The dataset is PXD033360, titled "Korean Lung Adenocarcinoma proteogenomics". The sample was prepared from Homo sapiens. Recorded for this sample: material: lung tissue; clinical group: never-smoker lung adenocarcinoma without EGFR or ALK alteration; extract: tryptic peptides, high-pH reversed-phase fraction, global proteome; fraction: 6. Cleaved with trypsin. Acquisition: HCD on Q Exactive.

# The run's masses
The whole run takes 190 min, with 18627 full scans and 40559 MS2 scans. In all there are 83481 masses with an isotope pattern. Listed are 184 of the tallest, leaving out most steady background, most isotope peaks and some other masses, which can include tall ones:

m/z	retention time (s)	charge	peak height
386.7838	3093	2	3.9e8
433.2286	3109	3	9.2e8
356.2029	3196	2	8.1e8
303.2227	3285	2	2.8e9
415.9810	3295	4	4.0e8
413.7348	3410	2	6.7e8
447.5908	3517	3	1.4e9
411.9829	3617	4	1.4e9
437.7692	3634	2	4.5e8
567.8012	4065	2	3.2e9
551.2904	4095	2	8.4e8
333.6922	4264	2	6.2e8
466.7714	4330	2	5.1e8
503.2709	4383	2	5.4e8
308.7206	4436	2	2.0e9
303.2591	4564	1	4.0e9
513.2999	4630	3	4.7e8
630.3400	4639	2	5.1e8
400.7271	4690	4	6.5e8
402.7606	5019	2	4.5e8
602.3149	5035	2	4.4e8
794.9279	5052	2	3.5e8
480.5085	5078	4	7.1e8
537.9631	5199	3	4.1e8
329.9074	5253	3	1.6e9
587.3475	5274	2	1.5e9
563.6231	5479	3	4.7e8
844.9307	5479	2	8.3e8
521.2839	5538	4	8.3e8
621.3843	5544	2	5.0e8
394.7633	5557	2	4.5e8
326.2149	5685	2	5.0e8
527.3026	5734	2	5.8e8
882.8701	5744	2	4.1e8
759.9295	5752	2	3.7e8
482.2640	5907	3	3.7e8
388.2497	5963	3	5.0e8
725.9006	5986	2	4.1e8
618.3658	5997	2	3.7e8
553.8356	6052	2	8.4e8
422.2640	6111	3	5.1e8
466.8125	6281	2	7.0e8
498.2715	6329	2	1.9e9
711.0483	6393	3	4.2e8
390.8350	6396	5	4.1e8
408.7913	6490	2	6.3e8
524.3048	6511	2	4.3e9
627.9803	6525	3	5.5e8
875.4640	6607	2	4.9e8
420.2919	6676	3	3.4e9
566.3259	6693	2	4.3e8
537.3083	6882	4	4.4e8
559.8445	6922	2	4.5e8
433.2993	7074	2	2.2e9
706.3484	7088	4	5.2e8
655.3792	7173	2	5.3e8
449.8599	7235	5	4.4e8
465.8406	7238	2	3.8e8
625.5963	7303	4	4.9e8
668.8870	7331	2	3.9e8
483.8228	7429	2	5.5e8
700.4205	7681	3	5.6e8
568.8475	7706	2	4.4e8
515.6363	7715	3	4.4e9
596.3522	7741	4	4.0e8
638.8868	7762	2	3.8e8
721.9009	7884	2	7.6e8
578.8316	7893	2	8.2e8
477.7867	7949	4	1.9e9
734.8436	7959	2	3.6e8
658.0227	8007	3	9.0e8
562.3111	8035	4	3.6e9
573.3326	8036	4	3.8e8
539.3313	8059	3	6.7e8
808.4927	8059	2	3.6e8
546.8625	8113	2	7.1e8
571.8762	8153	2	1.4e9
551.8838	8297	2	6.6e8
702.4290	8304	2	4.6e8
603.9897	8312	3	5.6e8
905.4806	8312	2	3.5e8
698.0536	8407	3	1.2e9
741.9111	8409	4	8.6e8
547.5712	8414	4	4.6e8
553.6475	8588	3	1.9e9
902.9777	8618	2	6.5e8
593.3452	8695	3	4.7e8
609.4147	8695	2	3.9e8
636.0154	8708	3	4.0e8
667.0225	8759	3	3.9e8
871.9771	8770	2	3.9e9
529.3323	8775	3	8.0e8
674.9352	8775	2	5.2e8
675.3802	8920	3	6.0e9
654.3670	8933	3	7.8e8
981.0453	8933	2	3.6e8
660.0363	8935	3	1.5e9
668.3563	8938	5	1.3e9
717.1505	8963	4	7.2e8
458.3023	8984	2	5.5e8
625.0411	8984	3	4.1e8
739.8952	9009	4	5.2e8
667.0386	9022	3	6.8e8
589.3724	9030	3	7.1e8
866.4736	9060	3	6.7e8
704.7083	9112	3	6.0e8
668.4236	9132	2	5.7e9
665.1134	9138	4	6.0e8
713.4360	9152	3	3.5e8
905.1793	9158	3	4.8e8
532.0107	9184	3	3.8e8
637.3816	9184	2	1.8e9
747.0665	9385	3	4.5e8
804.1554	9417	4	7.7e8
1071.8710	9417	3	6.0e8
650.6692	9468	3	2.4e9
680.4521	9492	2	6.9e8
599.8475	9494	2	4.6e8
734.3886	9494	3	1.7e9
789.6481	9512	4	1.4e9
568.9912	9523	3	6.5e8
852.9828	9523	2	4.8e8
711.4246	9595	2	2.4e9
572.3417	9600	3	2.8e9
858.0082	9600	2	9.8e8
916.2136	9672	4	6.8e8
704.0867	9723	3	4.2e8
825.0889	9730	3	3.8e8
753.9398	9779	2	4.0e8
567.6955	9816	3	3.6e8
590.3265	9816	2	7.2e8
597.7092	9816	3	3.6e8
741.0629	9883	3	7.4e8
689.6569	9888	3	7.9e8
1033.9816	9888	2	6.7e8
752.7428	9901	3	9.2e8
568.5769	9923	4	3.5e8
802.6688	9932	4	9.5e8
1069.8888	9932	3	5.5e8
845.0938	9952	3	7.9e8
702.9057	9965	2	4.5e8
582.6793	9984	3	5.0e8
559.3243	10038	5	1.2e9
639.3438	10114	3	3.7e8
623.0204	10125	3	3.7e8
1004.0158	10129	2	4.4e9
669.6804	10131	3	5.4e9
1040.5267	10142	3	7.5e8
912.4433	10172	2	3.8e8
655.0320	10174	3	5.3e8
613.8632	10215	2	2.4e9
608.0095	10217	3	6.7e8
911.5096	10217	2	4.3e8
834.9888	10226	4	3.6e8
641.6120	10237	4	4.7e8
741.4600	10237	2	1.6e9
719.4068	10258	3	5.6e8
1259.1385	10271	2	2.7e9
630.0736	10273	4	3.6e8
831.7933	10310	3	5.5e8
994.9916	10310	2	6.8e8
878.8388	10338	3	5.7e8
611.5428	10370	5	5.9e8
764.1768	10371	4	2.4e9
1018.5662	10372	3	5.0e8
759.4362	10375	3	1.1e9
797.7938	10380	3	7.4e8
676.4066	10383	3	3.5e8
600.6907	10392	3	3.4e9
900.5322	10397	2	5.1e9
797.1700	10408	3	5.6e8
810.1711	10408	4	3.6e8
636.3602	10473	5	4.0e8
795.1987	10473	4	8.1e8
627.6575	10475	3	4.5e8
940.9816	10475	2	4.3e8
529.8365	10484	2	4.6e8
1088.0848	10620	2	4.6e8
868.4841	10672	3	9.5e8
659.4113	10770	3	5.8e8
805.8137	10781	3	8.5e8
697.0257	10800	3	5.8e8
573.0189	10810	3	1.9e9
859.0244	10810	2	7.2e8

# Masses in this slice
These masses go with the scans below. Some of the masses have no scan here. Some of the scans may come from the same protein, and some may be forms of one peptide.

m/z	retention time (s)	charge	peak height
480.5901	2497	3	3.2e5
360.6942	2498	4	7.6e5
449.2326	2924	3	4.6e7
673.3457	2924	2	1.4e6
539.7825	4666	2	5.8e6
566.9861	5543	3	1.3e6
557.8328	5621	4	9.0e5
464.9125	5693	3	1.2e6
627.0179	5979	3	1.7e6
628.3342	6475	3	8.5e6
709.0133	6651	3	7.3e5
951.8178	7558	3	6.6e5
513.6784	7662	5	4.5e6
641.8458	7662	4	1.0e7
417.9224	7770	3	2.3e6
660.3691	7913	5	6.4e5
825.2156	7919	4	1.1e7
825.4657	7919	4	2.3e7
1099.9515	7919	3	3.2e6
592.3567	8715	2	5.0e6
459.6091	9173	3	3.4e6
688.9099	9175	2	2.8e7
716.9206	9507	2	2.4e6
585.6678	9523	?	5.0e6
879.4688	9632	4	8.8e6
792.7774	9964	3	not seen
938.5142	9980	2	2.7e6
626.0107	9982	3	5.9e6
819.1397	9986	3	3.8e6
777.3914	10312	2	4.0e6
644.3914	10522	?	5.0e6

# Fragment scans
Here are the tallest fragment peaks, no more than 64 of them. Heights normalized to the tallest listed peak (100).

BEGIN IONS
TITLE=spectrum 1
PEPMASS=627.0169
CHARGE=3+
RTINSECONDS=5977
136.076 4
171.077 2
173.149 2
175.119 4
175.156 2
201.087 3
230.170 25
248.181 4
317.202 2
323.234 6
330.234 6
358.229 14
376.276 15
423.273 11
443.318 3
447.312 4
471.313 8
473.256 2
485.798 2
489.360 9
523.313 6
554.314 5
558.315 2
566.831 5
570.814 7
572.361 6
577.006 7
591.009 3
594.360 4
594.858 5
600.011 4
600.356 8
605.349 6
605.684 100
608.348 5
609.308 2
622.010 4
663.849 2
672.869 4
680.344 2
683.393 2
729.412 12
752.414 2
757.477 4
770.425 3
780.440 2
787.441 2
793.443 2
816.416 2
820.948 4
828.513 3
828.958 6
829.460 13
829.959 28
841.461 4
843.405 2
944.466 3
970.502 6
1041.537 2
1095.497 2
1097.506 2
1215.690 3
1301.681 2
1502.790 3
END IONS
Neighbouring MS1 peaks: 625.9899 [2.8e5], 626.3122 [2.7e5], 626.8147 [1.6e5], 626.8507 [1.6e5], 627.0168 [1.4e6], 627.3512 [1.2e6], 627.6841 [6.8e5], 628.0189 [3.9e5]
Rank 1: [TMT6plex]-QLEM[Oxidation]SAEAERLK[TMT6plex] [confident]
Protein: Plectin (PLEC, Q15149)
Peak annotations:
ion	m/z
cleaved tag	230.17
y3^2+	323.23
a1	330.23
b1	358.23
y1	376.28
y5^2+	423.27
a2	443.32
b2	471.31
y2	489.36
y7^2+	523.31
y8-NH3^2+	558.32
y8^2+	566.83
a3	572.36
b3	600.36
parent-CH4SO^3+	605.68
b4-CH4SO	683.39
y4-NH3	757.48
b5-CH4SO	770.43
b5-H2O	816.42
y5-NH3	828.51
b6-CH4SO	841.46
b7-CH4SO	970.50
b8-CH4SO	1041.54
y9-CH4SO	1215.69

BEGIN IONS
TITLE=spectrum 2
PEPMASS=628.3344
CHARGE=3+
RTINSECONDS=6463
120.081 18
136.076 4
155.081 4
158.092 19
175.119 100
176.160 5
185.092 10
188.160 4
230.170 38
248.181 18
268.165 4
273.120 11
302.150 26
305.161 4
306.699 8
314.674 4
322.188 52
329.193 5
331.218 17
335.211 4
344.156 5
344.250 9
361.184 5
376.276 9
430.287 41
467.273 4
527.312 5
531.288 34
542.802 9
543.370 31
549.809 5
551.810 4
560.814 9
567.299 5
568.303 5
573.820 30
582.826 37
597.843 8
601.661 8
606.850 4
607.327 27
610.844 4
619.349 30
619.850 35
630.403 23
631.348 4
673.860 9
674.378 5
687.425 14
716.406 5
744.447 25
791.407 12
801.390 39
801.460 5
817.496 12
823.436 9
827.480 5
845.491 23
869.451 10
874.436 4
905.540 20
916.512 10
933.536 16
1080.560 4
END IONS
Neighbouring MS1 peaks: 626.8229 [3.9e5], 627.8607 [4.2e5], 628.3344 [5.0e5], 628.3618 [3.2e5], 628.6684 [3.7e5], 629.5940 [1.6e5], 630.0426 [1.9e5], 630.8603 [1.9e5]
Rank 1: no peptide assigned

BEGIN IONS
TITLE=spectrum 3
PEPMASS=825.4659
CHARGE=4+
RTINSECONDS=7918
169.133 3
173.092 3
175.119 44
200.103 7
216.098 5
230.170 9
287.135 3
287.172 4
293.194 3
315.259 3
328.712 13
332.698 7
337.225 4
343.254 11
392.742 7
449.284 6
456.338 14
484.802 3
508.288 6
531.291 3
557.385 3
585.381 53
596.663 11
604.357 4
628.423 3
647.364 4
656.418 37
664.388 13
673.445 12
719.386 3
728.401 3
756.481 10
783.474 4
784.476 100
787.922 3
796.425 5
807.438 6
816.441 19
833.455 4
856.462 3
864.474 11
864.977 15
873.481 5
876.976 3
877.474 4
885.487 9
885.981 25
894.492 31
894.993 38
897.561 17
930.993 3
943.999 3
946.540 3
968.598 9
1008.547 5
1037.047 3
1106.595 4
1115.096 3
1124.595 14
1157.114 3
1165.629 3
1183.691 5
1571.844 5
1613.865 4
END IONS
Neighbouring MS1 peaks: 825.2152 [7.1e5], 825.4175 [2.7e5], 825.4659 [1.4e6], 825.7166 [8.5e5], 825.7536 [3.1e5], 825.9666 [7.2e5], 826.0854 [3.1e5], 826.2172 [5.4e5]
Rank 1: [TMT6plex]-LLEAQIATGGVIDPVHSHRVPVDVAYRR isolated at M+1 [confident]
Protein: Plectin (PLEC, Q15149) (or a close relative)
Peak annotations:
ion	m/z
int(AT)	173.09
y1	175.12
int(AQ)	200.10
int(TGG)	216.10
cleaved tag	230.17
int(ATGG)	287.14
a1	315.26
y5^2+	332.70
b1	343.25
b2	456.34
y13^3+	531.29
a3	557.39
b3	585.38
y15^3+	596.66
a4	628.42
y5-NH3	647.36
b4	656.42
y5	664.39
y12-NH3^2+	719.39
a5	756.48
b5	784.48
y13-NH3^2+	787.92
y13^2+	796.43
y15-H2O^2+	885.49
y15-NH3^2+	885.98
y15^2+	894.49
y15^2+ iso1	894.99
b6	897.56
b7	968.60
y17^2+	1008.55
y20-NH3^2+	1106.60
y20^2+	1115.10
y21-NH3^2+	1157.11
y21^2+	1165.63
b10	1183.69

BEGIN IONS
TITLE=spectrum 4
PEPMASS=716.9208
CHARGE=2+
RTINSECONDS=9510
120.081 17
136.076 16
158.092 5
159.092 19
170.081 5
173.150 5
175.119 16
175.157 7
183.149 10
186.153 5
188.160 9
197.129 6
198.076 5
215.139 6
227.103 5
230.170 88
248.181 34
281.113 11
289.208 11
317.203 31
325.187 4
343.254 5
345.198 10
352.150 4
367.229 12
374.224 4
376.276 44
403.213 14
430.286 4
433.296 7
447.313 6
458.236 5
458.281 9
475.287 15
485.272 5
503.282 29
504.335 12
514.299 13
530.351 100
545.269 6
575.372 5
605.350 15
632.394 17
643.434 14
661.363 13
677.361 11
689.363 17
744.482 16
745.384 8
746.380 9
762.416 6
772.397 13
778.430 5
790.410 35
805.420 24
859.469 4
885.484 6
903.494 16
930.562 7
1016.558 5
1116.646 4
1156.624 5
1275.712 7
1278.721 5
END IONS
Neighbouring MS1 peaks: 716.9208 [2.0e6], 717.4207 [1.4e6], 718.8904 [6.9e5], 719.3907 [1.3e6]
Rank 1: [TMT6plex]-SWWTLPGK[TMT6plex] [confident]
Protein: Epithelial membrane protein 3 (EMP3, P54852)
Peak annotations:
ion	m/z
imm(W)	159.09
int(TL-H2O)	197.13
int(TL)	215.14
cleaved tag	230.17
a1	289.21
b1	317.20
y1	376.28
y2	433.30
a2	475.29
b2-H2O	485.27
b2	503.28
y3	530.35
y4	643.43
a3	661.36
b3	689.36
y5	744.48
a4	762.42
b4-H2O	772.40
b4	790.41
b5-H2O	885.48
b5	903.49
y6	930.56
y7	1116.65

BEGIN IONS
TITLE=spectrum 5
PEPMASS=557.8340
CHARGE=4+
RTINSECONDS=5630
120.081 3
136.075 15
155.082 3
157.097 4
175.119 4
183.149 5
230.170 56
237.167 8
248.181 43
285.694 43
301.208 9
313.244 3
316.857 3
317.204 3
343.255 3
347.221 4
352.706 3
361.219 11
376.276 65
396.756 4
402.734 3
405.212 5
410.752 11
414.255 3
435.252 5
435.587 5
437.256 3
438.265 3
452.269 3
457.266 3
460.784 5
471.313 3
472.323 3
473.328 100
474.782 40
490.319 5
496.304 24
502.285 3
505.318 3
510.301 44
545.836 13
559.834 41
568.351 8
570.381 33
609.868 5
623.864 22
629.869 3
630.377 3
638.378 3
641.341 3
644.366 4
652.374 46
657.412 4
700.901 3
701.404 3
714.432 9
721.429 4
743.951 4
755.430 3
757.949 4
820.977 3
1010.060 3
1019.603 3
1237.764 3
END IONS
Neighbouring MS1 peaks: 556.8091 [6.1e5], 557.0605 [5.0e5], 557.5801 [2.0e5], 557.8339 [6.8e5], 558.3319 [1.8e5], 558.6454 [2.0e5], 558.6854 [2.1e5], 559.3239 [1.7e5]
Rank 1: [TMT6plex]-RTPHVQAVQGPLGSPPK[TMT6plex] isolated at M+1 [confident]
Protein: Plectin (PLEC, Q15149)
Peak annotations:
ion	m/z
int(GP)	155.08
cleaved tag	230.17
y2^2+	237.17
y3^2+	285.69
b6^3+	316.86
b4-NH3^2+	352.71
b4^2+	361.22
y1	376.28
b5^2+	410.75
b10^3+	435.25
b10^3+ iso1	435.59
y2	473.33
b6^2+	474.78
b7^2+	510.30
b8^2+	559.83
y3	570.38
b9^2+	623.86
b10^2+	652.37
y4	657.41
b11^2+	700.90
b11^2+ iso1	701.40
y5	714.43
b4	721.43
b7	1019.60

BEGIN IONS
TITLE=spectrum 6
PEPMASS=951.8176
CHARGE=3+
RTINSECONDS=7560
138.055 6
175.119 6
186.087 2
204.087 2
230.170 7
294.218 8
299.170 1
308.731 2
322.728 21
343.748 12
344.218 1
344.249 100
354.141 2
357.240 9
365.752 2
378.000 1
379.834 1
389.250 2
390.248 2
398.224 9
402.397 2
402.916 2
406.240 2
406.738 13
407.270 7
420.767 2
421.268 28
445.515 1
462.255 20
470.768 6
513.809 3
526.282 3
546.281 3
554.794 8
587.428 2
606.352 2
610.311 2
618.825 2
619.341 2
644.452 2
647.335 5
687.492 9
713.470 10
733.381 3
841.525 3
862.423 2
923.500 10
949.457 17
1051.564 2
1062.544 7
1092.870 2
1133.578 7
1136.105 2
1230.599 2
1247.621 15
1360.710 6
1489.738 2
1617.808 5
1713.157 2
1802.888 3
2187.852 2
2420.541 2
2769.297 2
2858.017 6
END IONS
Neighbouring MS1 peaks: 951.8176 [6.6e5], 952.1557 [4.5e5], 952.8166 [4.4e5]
Rank 1: [TMT6plex]-K[TMT6plex]GC[Trioxidation]QQGQGAEINAISENTETLR [probable]
Protein: Thrombospondin-2 (THBS2, P35442)
Peak annotations:
ion	m/z
y1	175.12
int(QG)	186.09
cleaved tag	230.17
b1^2+	294.22
int(INA)	299.17
b2^2+	322.73
y3	389.25
b3^2+	398.22
b4^2+	462.26
b5^2+	526.28
b6-NH3^2+	546.28
b6^2+	554.79
b1	587.43
b7-NH3^2+	610.31
b7^2+	618.83
y5	619.34
b2	644.45
b8^2+	647.34
y6	733.38
y7	862.42
b4	923.50
y8	949.46
b5	1051.56
y9	1062.54
y10	1133.58
y11-NH3	1230.60
y11	1247.62
y12	1360.71
y13	1489.74
y15	1617.81
y17	1802.89

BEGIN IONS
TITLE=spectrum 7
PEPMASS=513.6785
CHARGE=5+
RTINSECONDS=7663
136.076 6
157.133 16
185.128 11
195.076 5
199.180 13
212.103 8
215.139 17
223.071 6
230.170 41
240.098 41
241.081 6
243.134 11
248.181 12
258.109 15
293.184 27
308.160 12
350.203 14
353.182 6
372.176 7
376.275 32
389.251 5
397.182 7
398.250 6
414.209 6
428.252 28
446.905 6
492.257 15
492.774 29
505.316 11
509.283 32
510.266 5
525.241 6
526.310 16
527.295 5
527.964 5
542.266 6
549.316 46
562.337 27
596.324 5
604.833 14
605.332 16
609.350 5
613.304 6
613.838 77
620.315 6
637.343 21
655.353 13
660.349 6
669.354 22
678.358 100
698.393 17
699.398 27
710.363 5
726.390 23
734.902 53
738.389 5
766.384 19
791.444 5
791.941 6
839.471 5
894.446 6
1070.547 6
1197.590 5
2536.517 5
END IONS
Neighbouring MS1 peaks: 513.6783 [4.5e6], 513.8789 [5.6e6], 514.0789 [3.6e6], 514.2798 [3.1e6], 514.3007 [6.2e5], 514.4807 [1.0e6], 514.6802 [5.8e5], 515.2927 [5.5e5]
Rank 1: EQLRQEQALLEEIERHGEK[TMT6plex] [confident]
Protein: Plectin (PLEC, Q15149)
Peak annotations:
ion	m/z
int(AL-CO)	157.13
int(AL)	185.13
int(LE-CO)	215.14
cleaved tag	230.17
b2-H2O	240.10
b2-NH3	241.08
int(LE)	243.13
b2	258.11
y4^2+	350.20
b3-H2O	353.18
int(LEE)	372.18
y1	376.28
int(QLR)	398.25
int(RQE)	414.21
y5^2+	428.25
y6^2+	492.77
y2	505.32
b4-H2O	509.28
int(QLRQ)	526.31
b4	527.30
y11^3+	527.96
int(RQEQ)	542.27
y7^2+	549.32
y3	562.34
b10-H2O^2+	596.32
y8-H2O^2+	604.83
b10^2+	605.33
y8^2+	613.84
y14^3+	637.34
b5	655.35
y9-H2O^2+	669.35
y9^2+	678.36
y4	699.40
y10-NH3^2+	726.39
y10^2+	734.90
b6-H2O	766.38
y11^2+	791.44
y11^2+ iso1	791.94
b7-H2O	894.45

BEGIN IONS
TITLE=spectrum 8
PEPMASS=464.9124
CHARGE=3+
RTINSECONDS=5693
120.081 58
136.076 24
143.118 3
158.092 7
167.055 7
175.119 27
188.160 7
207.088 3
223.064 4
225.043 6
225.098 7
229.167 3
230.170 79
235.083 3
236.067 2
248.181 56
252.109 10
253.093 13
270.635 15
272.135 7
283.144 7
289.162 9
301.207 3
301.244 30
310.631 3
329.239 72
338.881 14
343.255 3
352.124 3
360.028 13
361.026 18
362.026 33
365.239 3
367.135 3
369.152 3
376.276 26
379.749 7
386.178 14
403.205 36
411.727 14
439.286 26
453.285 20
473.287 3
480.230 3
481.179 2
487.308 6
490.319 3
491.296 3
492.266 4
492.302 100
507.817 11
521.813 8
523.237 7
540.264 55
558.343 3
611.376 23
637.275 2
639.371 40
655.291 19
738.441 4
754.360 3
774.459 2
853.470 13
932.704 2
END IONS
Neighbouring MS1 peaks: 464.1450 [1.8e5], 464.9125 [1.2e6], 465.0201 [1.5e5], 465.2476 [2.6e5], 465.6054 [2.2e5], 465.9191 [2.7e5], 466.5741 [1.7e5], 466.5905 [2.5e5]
Rank 1: [TMT6plex]-VYFVDHNNR [confident]
Protein: E3 ubiquitin-protein ligase SMURF2 (SMURF2, Q9HAU4)
Peak annotations:
ion	m/z
imm(F)	120.08
imm(Y)	136.08
y1-NH3	158.09
y1	175.12
int(DH-CO)	225.10
cleaved tag	230.17
int(HN)	252.11
int(DH)	253.09
y4^2+	270.64
y2-NH3	272.14
y2	289.16
a1	301.24
b1	329.24
int(DHN)	367.14
y3-NH3	386.18
y3	403.21
int(DHNN)	481.18
b2	492.30
y4-NH3	523.24
y4	540.26
a3	611.38
y5-H2O	637.28
b3	639.37
y5	655.29
b4	738.44
y6	754.36
b5	853.47

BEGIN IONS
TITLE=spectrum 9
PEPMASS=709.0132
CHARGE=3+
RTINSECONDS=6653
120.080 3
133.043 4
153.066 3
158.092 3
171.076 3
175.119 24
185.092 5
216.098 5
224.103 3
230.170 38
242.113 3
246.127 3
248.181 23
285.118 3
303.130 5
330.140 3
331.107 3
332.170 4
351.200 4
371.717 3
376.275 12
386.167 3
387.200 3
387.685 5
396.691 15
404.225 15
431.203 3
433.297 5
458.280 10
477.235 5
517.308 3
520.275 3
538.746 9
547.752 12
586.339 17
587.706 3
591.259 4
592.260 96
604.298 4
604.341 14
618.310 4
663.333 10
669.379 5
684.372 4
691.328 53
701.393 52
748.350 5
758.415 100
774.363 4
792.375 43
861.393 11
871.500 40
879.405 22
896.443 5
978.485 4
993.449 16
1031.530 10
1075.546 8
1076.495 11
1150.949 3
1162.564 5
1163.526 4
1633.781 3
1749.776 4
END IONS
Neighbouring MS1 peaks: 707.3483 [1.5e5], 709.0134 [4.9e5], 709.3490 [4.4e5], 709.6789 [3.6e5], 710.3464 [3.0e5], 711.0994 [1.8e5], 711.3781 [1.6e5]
Rank 1: [TMT6plex]-SC[Carbamidomethyl]DVTSNTC[Carbamidomethyl]LGPSIQTR [confident]
Protein: Thrombospondin-2 (THBS2, P35442)
Peak annotations:
ion	m/z
imm(C(cam))	133.04
y1-NH3	158.09
y1	175.12
int(PS)	185.09
int(NT)	216.10
int(GPS-H2O)	224.10
cleaved tag	230.17
int(GPS)	242.11
int(TSN-H2O)	285.12
int(TSN)	303.13
y6^2+	351.20
y3-NH3	387.20
y3	404.23
b2	477.24
y4	517.31
b3	592.26
y5	604.34
a4	663.33
y6-NH3	684.37
b4	691.33
y6	701.39
y7	758.42
b5-H2O	774.36
b5	792.38
b6-H2O	861.39
y8	871.50
b6	879.41
b7	993.45
y9	1031.53
b8-H2O	1076.50

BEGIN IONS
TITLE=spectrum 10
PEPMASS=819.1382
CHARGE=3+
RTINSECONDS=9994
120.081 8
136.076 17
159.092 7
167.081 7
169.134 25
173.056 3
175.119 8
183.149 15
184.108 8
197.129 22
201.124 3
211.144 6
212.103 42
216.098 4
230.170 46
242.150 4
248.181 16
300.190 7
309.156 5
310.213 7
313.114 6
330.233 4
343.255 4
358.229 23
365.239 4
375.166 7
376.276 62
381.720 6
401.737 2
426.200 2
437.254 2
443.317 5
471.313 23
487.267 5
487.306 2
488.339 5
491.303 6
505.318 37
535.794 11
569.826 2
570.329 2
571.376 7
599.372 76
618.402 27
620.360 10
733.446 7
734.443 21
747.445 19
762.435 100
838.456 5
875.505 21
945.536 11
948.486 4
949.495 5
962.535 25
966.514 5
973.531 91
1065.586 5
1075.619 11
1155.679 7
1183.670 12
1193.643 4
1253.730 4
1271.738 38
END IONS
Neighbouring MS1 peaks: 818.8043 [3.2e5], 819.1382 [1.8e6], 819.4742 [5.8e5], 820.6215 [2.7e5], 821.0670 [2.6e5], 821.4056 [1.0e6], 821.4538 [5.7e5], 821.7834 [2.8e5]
Rank 1: [TMT6plex]-QLQYPNPLPVLSGAELEK[TMT6plex] isolated at M+1 [confident]
Protein: Vam6/Vps39-like protein (VPS39, Q96JC1)
Peak annotations:
ion	m/z
imm(Y)	136.08
int(PV-CO)	169.13
int(PL-CO)	183.15
int(PN-CO)	184.11
int(PV)	197.13
int(LS)	201.12
int(PL)	211.14
int(PN)	212.10
int(SGA)	216.10
cleaved tag	230.17
int(LQ)	242.15
int(VLS)	300.19
int(PNP)	309.16
int(LPV)	310.21
a1	330.23
b1	358.23
int(YPN)	375.17
y1	376.28
a2	443.32
b2	471.31
y2-H2O	487.31
y2	505.32
a3	571.38
b3	599.37
y3	618.40
a4	734.44
y4	747.45
b4	762.44
y6	875.51
a6	945.54
y7	962.54
b6	973.53
y8	1075.62
a8	1155.68
b8	1183.67
y10-H2O	1253.73
y10	1271.74

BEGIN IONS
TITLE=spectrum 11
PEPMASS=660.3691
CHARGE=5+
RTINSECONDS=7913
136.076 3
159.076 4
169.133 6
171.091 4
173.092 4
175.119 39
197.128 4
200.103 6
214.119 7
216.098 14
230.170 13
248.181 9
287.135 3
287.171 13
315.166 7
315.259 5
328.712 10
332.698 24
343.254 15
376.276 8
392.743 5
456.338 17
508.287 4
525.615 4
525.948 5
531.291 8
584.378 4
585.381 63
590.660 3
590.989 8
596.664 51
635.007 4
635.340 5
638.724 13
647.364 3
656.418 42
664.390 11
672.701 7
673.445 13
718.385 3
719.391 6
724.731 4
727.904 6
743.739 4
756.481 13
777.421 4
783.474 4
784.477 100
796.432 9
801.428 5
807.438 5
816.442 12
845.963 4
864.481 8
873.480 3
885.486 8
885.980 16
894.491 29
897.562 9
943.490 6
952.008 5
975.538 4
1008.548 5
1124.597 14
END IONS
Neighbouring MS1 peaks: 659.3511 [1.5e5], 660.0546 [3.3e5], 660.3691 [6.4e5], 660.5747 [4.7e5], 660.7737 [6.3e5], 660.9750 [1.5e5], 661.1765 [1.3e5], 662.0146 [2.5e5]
Rank 1: [TMT6plex]-LLEAQIATGGVIDPVHSHRVPVDVAYRR [probable]
Protein: Plectin (PLEC, Q15149) (or a close relative)
Peak annotations:
ion	m/z
imm(Y)	136.08
int(TG)	159.08
int(PV-CO)	169.13
int(AT)	173.09
y1	175.12
int(PV)	197.13
int(AQ)	200.10
int(GGV)	214.12
int(TGG)	216.10
cleaved tag	230.17
int(ATGG)	287.14
int(TGGV)	315.17
a1	315.26
y5^2+	332.70
b1	343.25
b2	456.34
y13^3+	531.29
b3	585.38
y15^3+	596.66
y16^3+	635.01
y16^3+ iso1	635.34
y5-NH3	647.36
b4	656.42
y5	664.39
y17^3+	672.70
y12-NH3^2+	719.39
y19^3+	724.73
y12^2+	727.90
y20^3+	743.74
a5	756.48
y21^3+	777.42
b5	784.48
y13^2+	796.43
y14^2+	845.96
y15-H2O^2+	885.49
y15-NH3^2+	885.98
y15^2+	894.49
b6	897.56
y16-NH3^2+	943.49
y16^2+	952.01
y8	975.54
y17^2+	1008.55

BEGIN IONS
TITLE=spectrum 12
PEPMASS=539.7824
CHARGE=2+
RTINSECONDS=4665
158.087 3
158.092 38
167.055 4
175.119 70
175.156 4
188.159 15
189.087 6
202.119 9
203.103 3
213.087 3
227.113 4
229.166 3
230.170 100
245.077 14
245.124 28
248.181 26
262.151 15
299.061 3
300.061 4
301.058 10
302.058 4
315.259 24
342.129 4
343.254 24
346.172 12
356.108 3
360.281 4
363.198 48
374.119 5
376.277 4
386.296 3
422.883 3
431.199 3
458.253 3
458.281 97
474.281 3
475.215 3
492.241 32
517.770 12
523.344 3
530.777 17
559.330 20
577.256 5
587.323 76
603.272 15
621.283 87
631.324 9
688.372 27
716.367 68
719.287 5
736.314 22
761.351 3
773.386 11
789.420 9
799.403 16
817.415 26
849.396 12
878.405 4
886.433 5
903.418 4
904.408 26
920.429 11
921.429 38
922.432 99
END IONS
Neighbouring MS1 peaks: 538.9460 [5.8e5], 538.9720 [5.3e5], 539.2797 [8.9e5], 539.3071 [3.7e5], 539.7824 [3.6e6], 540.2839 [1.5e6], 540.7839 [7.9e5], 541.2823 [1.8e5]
Rank 1: [TMT6plex]-LDEETSR [confident]
Protein: Plectin (PLEC, Q15149)
Peak annotations:
ion	m/z
y1-NH3	158.09
y1	175.12
int(TS)	189.09
cleaved tag	230.17
int(DE)	245.08
y2-NH3	245.12
y2	262.15
a1	315.26
b1	343.25
y3-NH3	346.17
int(DEE-H2O)	356.11
y3	363.20
int(DEE)	374.12
b2	458.28
y4-NH3	475.22
y4	492.24
parent-H2O^2+	530.78
a3	559.33
b3	587.32
y5-H2O	603.27
y5	621.28
a4	688.37
b4	716.37
y6-NH3	719.29
y6	736.31
a5	789.42
b5-H2O	799.40
b5	817.42
b6-H2O	886.43

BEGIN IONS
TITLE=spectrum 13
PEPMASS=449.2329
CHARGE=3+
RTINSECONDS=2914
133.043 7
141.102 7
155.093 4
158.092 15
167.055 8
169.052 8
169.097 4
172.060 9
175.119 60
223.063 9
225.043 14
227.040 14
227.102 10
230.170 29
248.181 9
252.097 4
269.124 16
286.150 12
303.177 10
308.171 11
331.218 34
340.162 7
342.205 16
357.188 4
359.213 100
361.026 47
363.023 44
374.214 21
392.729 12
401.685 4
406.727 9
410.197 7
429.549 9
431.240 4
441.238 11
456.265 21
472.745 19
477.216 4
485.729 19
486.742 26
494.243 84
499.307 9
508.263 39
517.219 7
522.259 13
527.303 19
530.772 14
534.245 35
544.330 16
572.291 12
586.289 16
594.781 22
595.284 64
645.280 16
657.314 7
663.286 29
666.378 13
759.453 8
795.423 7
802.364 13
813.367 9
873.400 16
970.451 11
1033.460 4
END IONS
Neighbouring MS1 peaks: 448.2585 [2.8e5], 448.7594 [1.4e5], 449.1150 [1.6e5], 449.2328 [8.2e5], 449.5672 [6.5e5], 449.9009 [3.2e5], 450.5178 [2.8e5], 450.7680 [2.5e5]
Rank 1: [TMT6plex]-EPAREC[Carbamidomethyl]AQR [confident]
Protein: Plectin (PLEC, Q15149)
Peak annotations:
ion	m/z
imm(C(cam))	133.04
int(PA-CO)	141.10
y1-NH3	158.09
int(PA)	169.10
y1	175.12
cleaved tag	230.17
y2-NH3	286.15
y2	303.18
a1	331.22
b4^2+	342.21
y3-NH3	357.19
b1	359.21
y3	374.21
y6-NH3^2+	401.69
b5^2+	406.73
y6^2+	410.20
b2	456.27
y8-NH3^2+	485.73
b6^2+	486.74
y8^2+	494.24
a3	499.31
y4-NH3	517.22
b7^2+	522.26
b3	527.30
y4	534.25
b8^2+	586.29
y5-H2O	645.28
y5	663.29
b4-NH3	666.38
b5-NH3	795.42
y6-NH3	802.36
y7-NH3	873.40
y8-NH3	970.45

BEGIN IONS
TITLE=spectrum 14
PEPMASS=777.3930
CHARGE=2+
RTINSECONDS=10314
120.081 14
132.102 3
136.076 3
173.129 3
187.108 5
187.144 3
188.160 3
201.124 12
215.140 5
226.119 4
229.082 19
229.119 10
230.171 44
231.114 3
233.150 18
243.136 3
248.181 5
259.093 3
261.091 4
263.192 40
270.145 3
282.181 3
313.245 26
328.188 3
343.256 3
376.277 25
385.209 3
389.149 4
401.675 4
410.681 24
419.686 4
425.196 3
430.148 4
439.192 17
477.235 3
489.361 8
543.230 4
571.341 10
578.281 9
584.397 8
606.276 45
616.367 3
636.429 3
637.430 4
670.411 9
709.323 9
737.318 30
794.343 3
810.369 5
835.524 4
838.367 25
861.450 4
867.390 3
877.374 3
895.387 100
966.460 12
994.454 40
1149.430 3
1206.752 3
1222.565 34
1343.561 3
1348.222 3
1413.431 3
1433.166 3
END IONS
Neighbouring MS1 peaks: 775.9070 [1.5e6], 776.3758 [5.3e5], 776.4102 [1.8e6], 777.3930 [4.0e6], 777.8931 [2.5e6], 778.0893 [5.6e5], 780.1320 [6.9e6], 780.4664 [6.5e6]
Rank 1: [TMT6plex]-SC[Carbamidomethyl]EMTGVLDVTL [confident]
Protein: Polyprenol dehydrogenase (DHRSX, Q8N5I4)
Peak annotations:
ion	m/z
y1	132.10
int(VT-CO)	173.13
int(VT)	201.12
y2-H2O	215.14
int(LD)	229.12
cleaved tag	230.17
y2	233.15
int(EM)	261.09
int(VLD)	328.19
int(GVLD)	385.21
b2	477.24
a3	578.28
b3	606.28
a4	709.32
b4	737.32
a5	810.37
b5	838.37
a6	867.39
b6-H2O	877.37
b6	895.39
a7	966.46
b7	994.45
b9	1222.57

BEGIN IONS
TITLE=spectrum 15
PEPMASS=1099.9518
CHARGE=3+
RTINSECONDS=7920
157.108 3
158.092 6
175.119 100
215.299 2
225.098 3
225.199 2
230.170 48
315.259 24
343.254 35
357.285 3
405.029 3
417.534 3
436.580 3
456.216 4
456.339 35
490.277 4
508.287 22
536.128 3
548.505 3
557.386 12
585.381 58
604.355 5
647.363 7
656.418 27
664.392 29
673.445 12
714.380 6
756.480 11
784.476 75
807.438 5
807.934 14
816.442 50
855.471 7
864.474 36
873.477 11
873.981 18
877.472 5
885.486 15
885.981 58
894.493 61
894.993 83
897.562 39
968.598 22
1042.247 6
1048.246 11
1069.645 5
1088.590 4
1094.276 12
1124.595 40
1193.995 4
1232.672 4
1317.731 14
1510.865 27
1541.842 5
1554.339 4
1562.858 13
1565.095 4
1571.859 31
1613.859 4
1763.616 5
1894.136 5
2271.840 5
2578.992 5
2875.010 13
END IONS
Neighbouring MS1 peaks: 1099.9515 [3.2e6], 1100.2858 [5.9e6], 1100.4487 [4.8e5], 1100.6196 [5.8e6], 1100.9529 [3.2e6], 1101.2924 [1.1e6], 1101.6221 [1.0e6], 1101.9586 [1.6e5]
The same neutral mass as scan 11, at another charge and at about the same time. Recurring here: scan 11's b2, b3, b4, b5, b6, y1, y5 and y15^2+.
Rank 1: [TMT6plex]-LLEAQIATGGVIDPVHSHRVPVDVAYRR [probable]
Protein: Plectin (PLEC, Q15149) (or a close relative)
Peak annotations:
ion	m/z
y1-H2O	157.11
y1-NH3	158.09
y1	175.12
int(HS)	225.10
cleaved tag	230.17
a1	315.26
b1	343.25
b2	456.34
int(VAYR)	490.28
a3	557.39
b3	585.38
y5-NH3	647.36
b4	656.42
y5	664.39
int(PVHSHR)	714.38
a5	756.48
b5	784.48
y15-H2O^2+	885.49
y15-NH3^2+	885.98
y15^2+	894.49
y15^2+ iso1	894.99
b6	897.56
b7	968.60
b8	1069.65
parent-NH3^3+	1094.28
b23^2+	1317.73
b13	1510.87

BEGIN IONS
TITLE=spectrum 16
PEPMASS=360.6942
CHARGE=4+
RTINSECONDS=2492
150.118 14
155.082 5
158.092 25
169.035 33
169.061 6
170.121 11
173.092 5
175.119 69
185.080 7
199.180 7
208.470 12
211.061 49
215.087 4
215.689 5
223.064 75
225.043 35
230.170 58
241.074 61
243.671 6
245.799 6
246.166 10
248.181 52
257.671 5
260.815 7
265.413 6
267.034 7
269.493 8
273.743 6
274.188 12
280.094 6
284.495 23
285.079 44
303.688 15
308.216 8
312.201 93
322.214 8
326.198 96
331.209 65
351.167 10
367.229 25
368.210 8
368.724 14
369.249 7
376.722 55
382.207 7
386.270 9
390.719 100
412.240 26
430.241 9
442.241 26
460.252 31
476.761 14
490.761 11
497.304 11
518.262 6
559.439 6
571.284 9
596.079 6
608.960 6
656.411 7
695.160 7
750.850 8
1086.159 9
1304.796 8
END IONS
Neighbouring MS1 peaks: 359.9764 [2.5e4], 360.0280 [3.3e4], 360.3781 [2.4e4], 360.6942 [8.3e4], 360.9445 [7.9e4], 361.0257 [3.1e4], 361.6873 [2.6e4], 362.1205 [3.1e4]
Rank 1: [TMT6plex]-RQHEAEEGVR [confident]
Protein: Plectin (PLEC, Q15149)
Peak annotations:
ion	m/z
y1-NH3	158.09
y1	175.12
cleaved tag	230.17
b2^2+	257.67
b4^3+	260.82
y2	274.19
b5^3+	284.50
b3^2+	326.20
y3	331.21
b4-NH3^2+	382.21
b1	386.27
b4^2+	390.72
y4-H2O	442.24
y4	460.25
b6^2+	490.76
b2-NH3	497.30
y5-H2O	571.28

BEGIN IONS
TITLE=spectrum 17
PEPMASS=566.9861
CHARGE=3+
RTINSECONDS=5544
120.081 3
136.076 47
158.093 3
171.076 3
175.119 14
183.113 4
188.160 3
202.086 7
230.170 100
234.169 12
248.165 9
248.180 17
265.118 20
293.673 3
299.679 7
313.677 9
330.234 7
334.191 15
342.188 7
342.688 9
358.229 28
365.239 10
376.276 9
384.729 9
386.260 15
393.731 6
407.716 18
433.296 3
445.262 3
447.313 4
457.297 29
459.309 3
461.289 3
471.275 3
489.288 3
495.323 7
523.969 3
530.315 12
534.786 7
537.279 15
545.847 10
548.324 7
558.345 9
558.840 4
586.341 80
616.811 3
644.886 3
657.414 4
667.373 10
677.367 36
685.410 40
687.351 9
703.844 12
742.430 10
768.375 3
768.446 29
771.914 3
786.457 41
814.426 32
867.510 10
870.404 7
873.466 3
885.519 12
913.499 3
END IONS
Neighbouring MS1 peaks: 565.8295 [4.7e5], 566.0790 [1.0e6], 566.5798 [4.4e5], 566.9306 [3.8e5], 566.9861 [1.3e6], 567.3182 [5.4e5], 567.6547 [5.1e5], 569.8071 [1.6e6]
Rank 1: [TMT6plex]-QVEVTVHK[TMT6plex]GDE [confident]
Protein: Plectin (PLEC, Q15149)
Peak annotations:
ion	m/z
cleaved tag	230.17
a1	330.23
b1	358.23
y5^2+	407.72
b2	457.30
int(HK[TMT6plex])	495.32
int(K[TMT6plex]GD)	530.32
a3	558.35
b3	586.34
a4	657.41
int(HK[TMT6plex]GD)	667.37
y4	677.37
b4	685.41
b5-H2O	768.45
b5	786.46
y5	814.43
b6-H2O	867.51
b6	885.52
y6	913.50

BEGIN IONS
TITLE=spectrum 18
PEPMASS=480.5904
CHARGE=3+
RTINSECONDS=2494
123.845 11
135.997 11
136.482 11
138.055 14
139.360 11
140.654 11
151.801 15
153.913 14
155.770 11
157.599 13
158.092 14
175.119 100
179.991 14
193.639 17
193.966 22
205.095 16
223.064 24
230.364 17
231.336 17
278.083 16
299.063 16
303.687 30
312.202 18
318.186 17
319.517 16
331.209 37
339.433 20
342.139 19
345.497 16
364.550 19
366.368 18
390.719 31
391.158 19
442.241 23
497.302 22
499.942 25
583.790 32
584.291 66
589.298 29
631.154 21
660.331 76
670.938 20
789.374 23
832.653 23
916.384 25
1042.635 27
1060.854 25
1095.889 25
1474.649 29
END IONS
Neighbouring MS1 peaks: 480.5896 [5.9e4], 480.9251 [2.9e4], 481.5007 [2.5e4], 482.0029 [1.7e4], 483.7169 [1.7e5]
Same neutral mass as scan 16, in a different charge state and at about the same time. The peaks in common include scan 16's b4^2+, y1 and y3.
Rank 1: [TMT6plex]-RQHEAEEGVR [confident]
Protein: Plectin (PLEC, Q15149)
Peak annotations:
ion	m/z
y1-NH3	158.09
y1	175.12
b1^2+	193.64
y3	331.21
b4^2+	390.72
y4-H2O	442.24
b2-NH3	497.30
b8^2+	583.79
y5	589.30
y6	660.33
y7	789.37

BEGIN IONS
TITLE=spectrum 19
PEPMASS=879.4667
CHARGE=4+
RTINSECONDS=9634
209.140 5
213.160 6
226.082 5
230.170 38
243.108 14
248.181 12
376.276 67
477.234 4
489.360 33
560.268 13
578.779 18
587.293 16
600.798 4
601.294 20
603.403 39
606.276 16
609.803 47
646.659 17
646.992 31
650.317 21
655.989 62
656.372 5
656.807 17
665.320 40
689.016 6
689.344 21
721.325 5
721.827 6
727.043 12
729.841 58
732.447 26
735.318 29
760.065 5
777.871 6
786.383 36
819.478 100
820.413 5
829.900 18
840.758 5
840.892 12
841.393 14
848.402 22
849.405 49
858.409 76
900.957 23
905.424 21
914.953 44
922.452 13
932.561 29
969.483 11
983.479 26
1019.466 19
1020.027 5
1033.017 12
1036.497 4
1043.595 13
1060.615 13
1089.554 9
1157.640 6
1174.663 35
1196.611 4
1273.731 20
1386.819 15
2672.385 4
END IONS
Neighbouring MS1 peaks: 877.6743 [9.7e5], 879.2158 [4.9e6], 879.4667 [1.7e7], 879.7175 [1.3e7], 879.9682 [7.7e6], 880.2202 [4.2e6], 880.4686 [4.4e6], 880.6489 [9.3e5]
Rank 1: [TMT6plex]-SC[Carbamidomethyl]EELGNM[Oxidation]VQELSGLHVLVNQLSENLK[TMT6plex] [confident]
Protein: Thrombospondin-2 (THBS2, P35442)
Peak annotations:
ion	m/z
cleaved tag	230.17
y1	376.28
b2	477.23
y2	489.36
y3	603.40
b3	606.28
y4	732.45
b4	735.32
y5	819.48
a5	820.41
b5	848.40
b6	905.42
y6	932.56
b7	1019.47
y7-NH3	1043.60
y7	1060.62
y8-NH3	1157.64
y8	1174.66
y9	1273.73
y10	1386.82

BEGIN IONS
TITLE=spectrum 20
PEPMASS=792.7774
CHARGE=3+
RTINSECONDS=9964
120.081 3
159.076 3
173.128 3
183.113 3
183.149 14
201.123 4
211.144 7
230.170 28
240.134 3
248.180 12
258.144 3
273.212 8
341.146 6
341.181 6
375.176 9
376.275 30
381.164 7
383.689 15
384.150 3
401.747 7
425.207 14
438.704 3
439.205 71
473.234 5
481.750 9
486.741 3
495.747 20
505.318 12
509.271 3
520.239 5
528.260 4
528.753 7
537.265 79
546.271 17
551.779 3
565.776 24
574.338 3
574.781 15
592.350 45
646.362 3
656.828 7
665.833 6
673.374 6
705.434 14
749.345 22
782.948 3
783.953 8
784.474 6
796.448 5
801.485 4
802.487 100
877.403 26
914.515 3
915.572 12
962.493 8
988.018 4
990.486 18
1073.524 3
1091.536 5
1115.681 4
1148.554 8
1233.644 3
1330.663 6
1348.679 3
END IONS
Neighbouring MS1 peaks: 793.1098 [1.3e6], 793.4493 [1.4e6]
Rank 1: [TMT6plex]-C[Trioxidation]RPDQLTGLSLLPLSEK[TMT6plex] [probable]
Protein: Plectin (PLEC, Q15149)
Peak annotations:
ion	m/z
int(TG)	159.08
int(LS-CO)	173.13
int(LS-H2O)	183.11
int(LP-CO)	183.15
int(LS)	201.12
int(LP)	211.14
cleaved tag	230.17
int(GLS-H2O)	240.13
int(GLS)	258.14
int(PDQ)	341.15
b4^2+	375.18
y1	376.28
b1	381.16
y5^2+	401.75
b5^2+	439.21
b6-H2O^2+	486.74
b6^2+	495.75
y2	505.32
a2	509.27
b2-NH3	520.24
b2	537.27
b7^2+	546.27
b8-H2O^2+	565.78
y3-H2O	574.34
b8^2+	574.78
y3	592.35
b10-H2O^2+	665.83
y4	705.43
b4	749.35
y5-H2O	784.47
y5	802.49
b5	877.40
y6	915.57
a6	962.49
b6	990.49
b7-H2O	1073.52
b7	1091.54
y8	1115.68
b8	1148.55
b10-H2O	1330.66
b10	1348.68

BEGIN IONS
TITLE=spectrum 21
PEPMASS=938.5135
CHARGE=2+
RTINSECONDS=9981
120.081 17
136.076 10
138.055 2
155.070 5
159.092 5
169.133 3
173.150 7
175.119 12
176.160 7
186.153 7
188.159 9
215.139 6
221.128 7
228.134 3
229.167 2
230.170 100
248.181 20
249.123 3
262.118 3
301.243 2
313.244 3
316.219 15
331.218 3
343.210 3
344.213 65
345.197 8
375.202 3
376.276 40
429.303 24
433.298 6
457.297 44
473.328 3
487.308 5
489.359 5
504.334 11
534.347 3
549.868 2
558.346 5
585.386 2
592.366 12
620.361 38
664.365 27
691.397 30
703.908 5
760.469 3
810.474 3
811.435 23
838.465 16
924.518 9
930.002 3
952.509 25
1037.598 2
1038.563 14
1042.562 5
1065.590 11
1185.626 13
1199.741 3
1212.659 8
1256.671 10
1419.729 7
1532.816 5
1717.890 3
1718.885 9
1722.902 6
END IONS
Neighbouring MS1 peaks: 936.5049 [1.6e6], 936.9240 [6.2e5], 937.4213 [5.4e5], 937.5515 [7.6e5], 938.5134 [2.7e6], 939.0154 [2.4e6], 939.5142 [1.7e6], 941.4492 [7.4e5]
Rank 1: [TMT6plex]-NLYAFNLFC[Carbamidomethyl]QK[TMT6plex] [confident]
Protein: Vam6/Vps39-like protein (VPS39, Q96JC1)
Peak annotations:
ion	m/z
imm(F)	120.08
imm(Y)	136.08
int(NL)	228.13
cleaved tag	230.17
int(FN)	262.12
a1	316.22
b1	344.21
int(FNL)	375.20
y1	376.28
a2	429.30
b2	457.30
y2-NH3	487.31
y2	504.33
a3	592.37
b3	620.36
y3	664.37
b4	691.40
a5	810.47
y4	811.44
b5	838.47
y5	924.52
parent-NH3^2+	930.00
b6	952.51
a7	1037.60
y6	1038.56
b7	1065.59
y7	1185.63
b8	1212.66
y8	1256.67
y9	1419.73
y10	1532.82

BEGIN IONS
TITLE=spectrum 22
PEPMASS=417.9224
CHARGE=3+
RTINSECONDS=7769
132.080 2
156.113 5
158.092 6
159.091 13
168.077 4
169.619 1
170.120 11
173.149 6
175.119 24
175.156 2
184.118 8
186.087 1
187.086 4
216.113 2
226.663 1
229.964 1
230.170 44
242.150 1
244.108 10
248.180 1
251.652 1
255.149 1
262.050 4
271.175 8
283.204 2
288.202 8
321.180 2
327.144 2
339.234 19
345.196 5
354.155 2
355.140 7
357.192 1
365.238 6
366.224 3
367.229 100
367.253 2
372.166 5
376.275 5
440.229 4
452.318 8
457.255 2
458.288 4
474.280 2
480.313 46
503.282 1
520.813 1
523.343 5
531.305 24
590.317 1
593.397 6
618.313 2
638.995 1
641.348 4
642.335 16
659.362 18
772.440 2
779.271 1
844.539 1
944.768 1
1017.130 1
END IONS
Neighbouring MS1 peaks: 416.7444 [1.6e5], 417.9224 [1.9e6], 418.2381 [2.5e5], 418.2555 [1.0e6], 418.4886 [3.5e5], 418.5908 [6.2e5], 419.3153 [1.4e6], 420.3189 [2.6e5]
Rank 1: [TMT6plex]-HLLQGWLR [confident]
Protein: Condensin complex subunit 3 (NCAPG, Q9BPX3)
Peak annotations:
ion	m/z
y1-NH3	158.09
imm(W)	159.09
y1	175.12
b1^2+	184.12
int(QG)	186.09
int(GW-CO)	216.11
cleaved tag	230.17
int(LQ)	242.15
int(GW)	244.11
y2-NH3	271.18
y2	288.20
a1	339.23
int(GWL)	357.19
b1	367.23
int(QGW)	372.17
a2	452.32
y3-NH3	457.26
y3	474.28
b2	480.31
y4	531.31
b3	593.40
y5-NH3	642.34
y5	659.36
y6	772.44

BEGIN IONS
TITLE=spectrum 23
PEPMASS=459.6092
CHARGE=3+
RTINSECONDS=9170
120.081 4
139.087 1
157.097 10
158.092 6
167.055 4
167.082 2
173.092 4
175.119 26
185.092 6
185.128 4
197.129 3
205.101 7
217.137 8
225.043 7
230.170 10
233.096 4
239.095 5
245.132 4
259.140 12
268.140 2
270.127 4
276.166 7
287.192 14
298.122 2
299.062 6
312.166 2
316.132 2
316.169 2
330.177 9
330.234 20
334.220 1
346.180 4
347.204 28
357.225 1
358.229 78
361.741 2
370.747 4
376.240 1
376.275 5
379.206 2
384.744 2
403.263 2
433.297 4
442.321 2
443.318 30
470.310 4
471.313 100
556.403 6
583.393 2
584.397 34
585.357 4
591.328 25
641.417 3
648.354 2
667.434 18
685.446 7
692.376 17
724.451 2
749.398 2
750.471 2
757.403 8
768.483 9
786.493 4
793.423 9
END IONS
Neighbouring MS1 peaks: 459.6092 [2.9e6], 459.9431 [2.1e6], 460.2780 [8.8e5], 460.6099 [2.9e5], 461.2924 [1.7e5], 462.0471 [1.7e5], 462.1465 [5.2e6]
Rank 1: [TMT6plex]-GAILTTMLATR [confident]
Protein: Calcium/calmodulin-dependent protein kinase type II subunit delta (CAMK2D, Q13557) (or a close relative)
Peak annotations:
ion	m/z
y1-NH3	158.09
int(AT)	173.09
y1	175.12
int(AI)	185.13
int(TM-CO)	205.10
int(ML-CO)	217.14
cleaved tag	230.17
int(TM)	233.10
int(ML)	245.13
y2-NH3	259.14
y2	276.17
b1	287.19
int(MLA)	316.17
y3-NH3	330.18
a2	330.23
int(TML)	346.18
y3	347.20
b2	358.23
a3	443.32
b3	471.31
a4	556.40
b4	584.40
y5	591.33
b5-H2O	667.43
b5	685.45
y6	692.38
b6-H2O	768.48
b6	786.49
y7	793.42

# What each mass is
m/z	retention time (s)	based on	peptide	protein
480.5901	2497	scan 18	[TMT6plex]-RQHEAEEGVR	PLEC
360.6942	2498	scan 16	[TMT6plex]-RQHEAEEGVR	PLEC
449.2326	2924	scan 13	[TMT6plex]-EPAREC[Carbamidomethyl]AQR	PLEC
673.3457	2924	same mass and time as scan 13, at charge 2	[TMT6plex]-EPAREC[Carbamidomethyl]AQR	PLEC
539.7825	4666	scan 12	[TMT6plex]-LDEETSR	PLEC
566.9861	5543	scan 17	[TMT6plex]-QVEVTVHK[TMT6plex]GDE	PLEC
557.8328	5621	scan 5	[TMT6plex]-RTPHVQAVQGPLGSPPK[TMT6plex] isolated at M+1	PLEC
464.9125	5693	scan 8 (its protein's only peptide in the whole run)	[TMT6plex]-VYFVDHNNR	SMURF2 (rests on one peptide)
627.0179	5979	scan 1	[TMT6plex]-QLEM[Oxidation]SAEAERLK[TMT6plex]	PLEC
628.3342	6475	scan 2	unassigned	-
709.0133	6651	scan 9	[TMT6plex]-SC[Carbamidomethyl]DVTSNTC[Carbamidomethyl]LGPSIQTR	THBS2
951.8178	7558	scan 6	[TMT6plex]-K[TMT6plex]GC[Trioxidation]QQGQGAEINAISENTETLR	THBS2
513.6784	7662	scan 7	EQLRQEQALLEEIERHGEK[TMT6plex]	PLEC
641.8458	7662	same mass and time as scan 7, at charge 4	EQLRQEQALLEEIERHGEK[TMT6plex]	PLEC
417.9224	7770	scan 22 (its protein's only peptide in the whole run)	[TMT6plex]-HLLQGWLR	NCAPG (rests on one peptide)
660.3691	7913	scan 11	[TMT6plex]-LLEAQIATGGVIDPVHSHRVPVDVAYRR	PLEC (or a close relative)
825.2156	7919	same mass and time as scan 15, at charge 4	[TMT6plex]-LLEAQIATGGVIDPVHSHRVPVDVAYRR	PLEC (or a close relative)
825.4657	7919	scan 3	[TMT6plex]-LLEAQIATGGVIDPVHSHRVPVDVAYRR isolated at M+1	PLEC (or a close relative)
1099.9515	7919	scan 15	[TMT6plex]-LLEAQIATGGVIDPVHSHRVPVDVAYRR	PLEC (or a close relative)
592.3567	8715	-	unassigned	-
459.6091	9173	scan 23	[TMT6plex]-GAILTTMLATR	CAMK2D (or a close relative)
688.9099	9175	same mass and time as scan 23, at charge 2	[TMT6plex]-GAILTTMLATR	CAMK2D (or a close relative)
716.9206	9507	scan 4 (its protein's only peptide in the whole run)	[TMT6plex]-SWWTLPGK[TMT6plex]	EMP3 (rests on one peptide)
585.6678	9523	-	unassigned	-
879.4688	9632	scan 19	[TMT6plex]-SC[Carbamidomethyl]EELGNM[Oxidation]VQELSGLHVLVNQLSENLK[TMT6plex]	THBS2
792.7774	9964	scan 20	[TMT6plex]-C[Trioxidation]RPDQLTGLSLLPLSEK[TMT6plex]	PLEC
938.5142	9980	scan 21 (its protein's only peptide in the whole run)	[TMT6plex]-NLYAFNLFC[Carbamidomethyl]QK[TMT6plex]	VPS39 (rests on one peptide)
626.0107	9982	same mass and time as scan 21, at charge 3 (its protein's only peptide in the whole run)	[TMT6plex]-NLYAFNLFC[Carbamidomethyl]QK[TMT6plex]	VPS39 (rests on one peptide)
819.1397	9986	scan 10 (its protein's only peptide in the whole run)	[TMT6plex]-QLQYPNPLPVLSGAELEK[TMT6plex] isolated at M+1	VPS39 (rests on one peptide)
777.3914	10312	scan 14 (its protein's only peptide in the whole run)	[TMT6plex]-SC[Carbamidomethyl]EMTGVLDVTL	DHRSX (rests on one peptide)
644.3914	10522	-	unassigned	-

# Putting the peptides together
- Scans 1, 3, 5, 7, 11, 12, 13, 15, 16, 17, 18 and 20: 9 peptides of Plectin (PLEC, Q15149). These scans cover residues 112-128, 954-964, 1151-1159, 1383-1401, 2512-2523, 2695-2704, 2942-2969, 3300-3306 and 3336-3352 of its 4684 residues. 1 of the peptides could also come from a close relative.
- Scans 6, 9 and 19: 3 peptides of Thrombospondin-2 (THBS2, P35442). These scans cover residues 224-245, 269-295 and 407-423 of its 1172 residues.
- Scans 10 and 21: 2 peptides of Vam6/Vps39-like protein (VPS39, Q96JC1). These scans cover residues 350-360 and 394-411 of its 886 residues.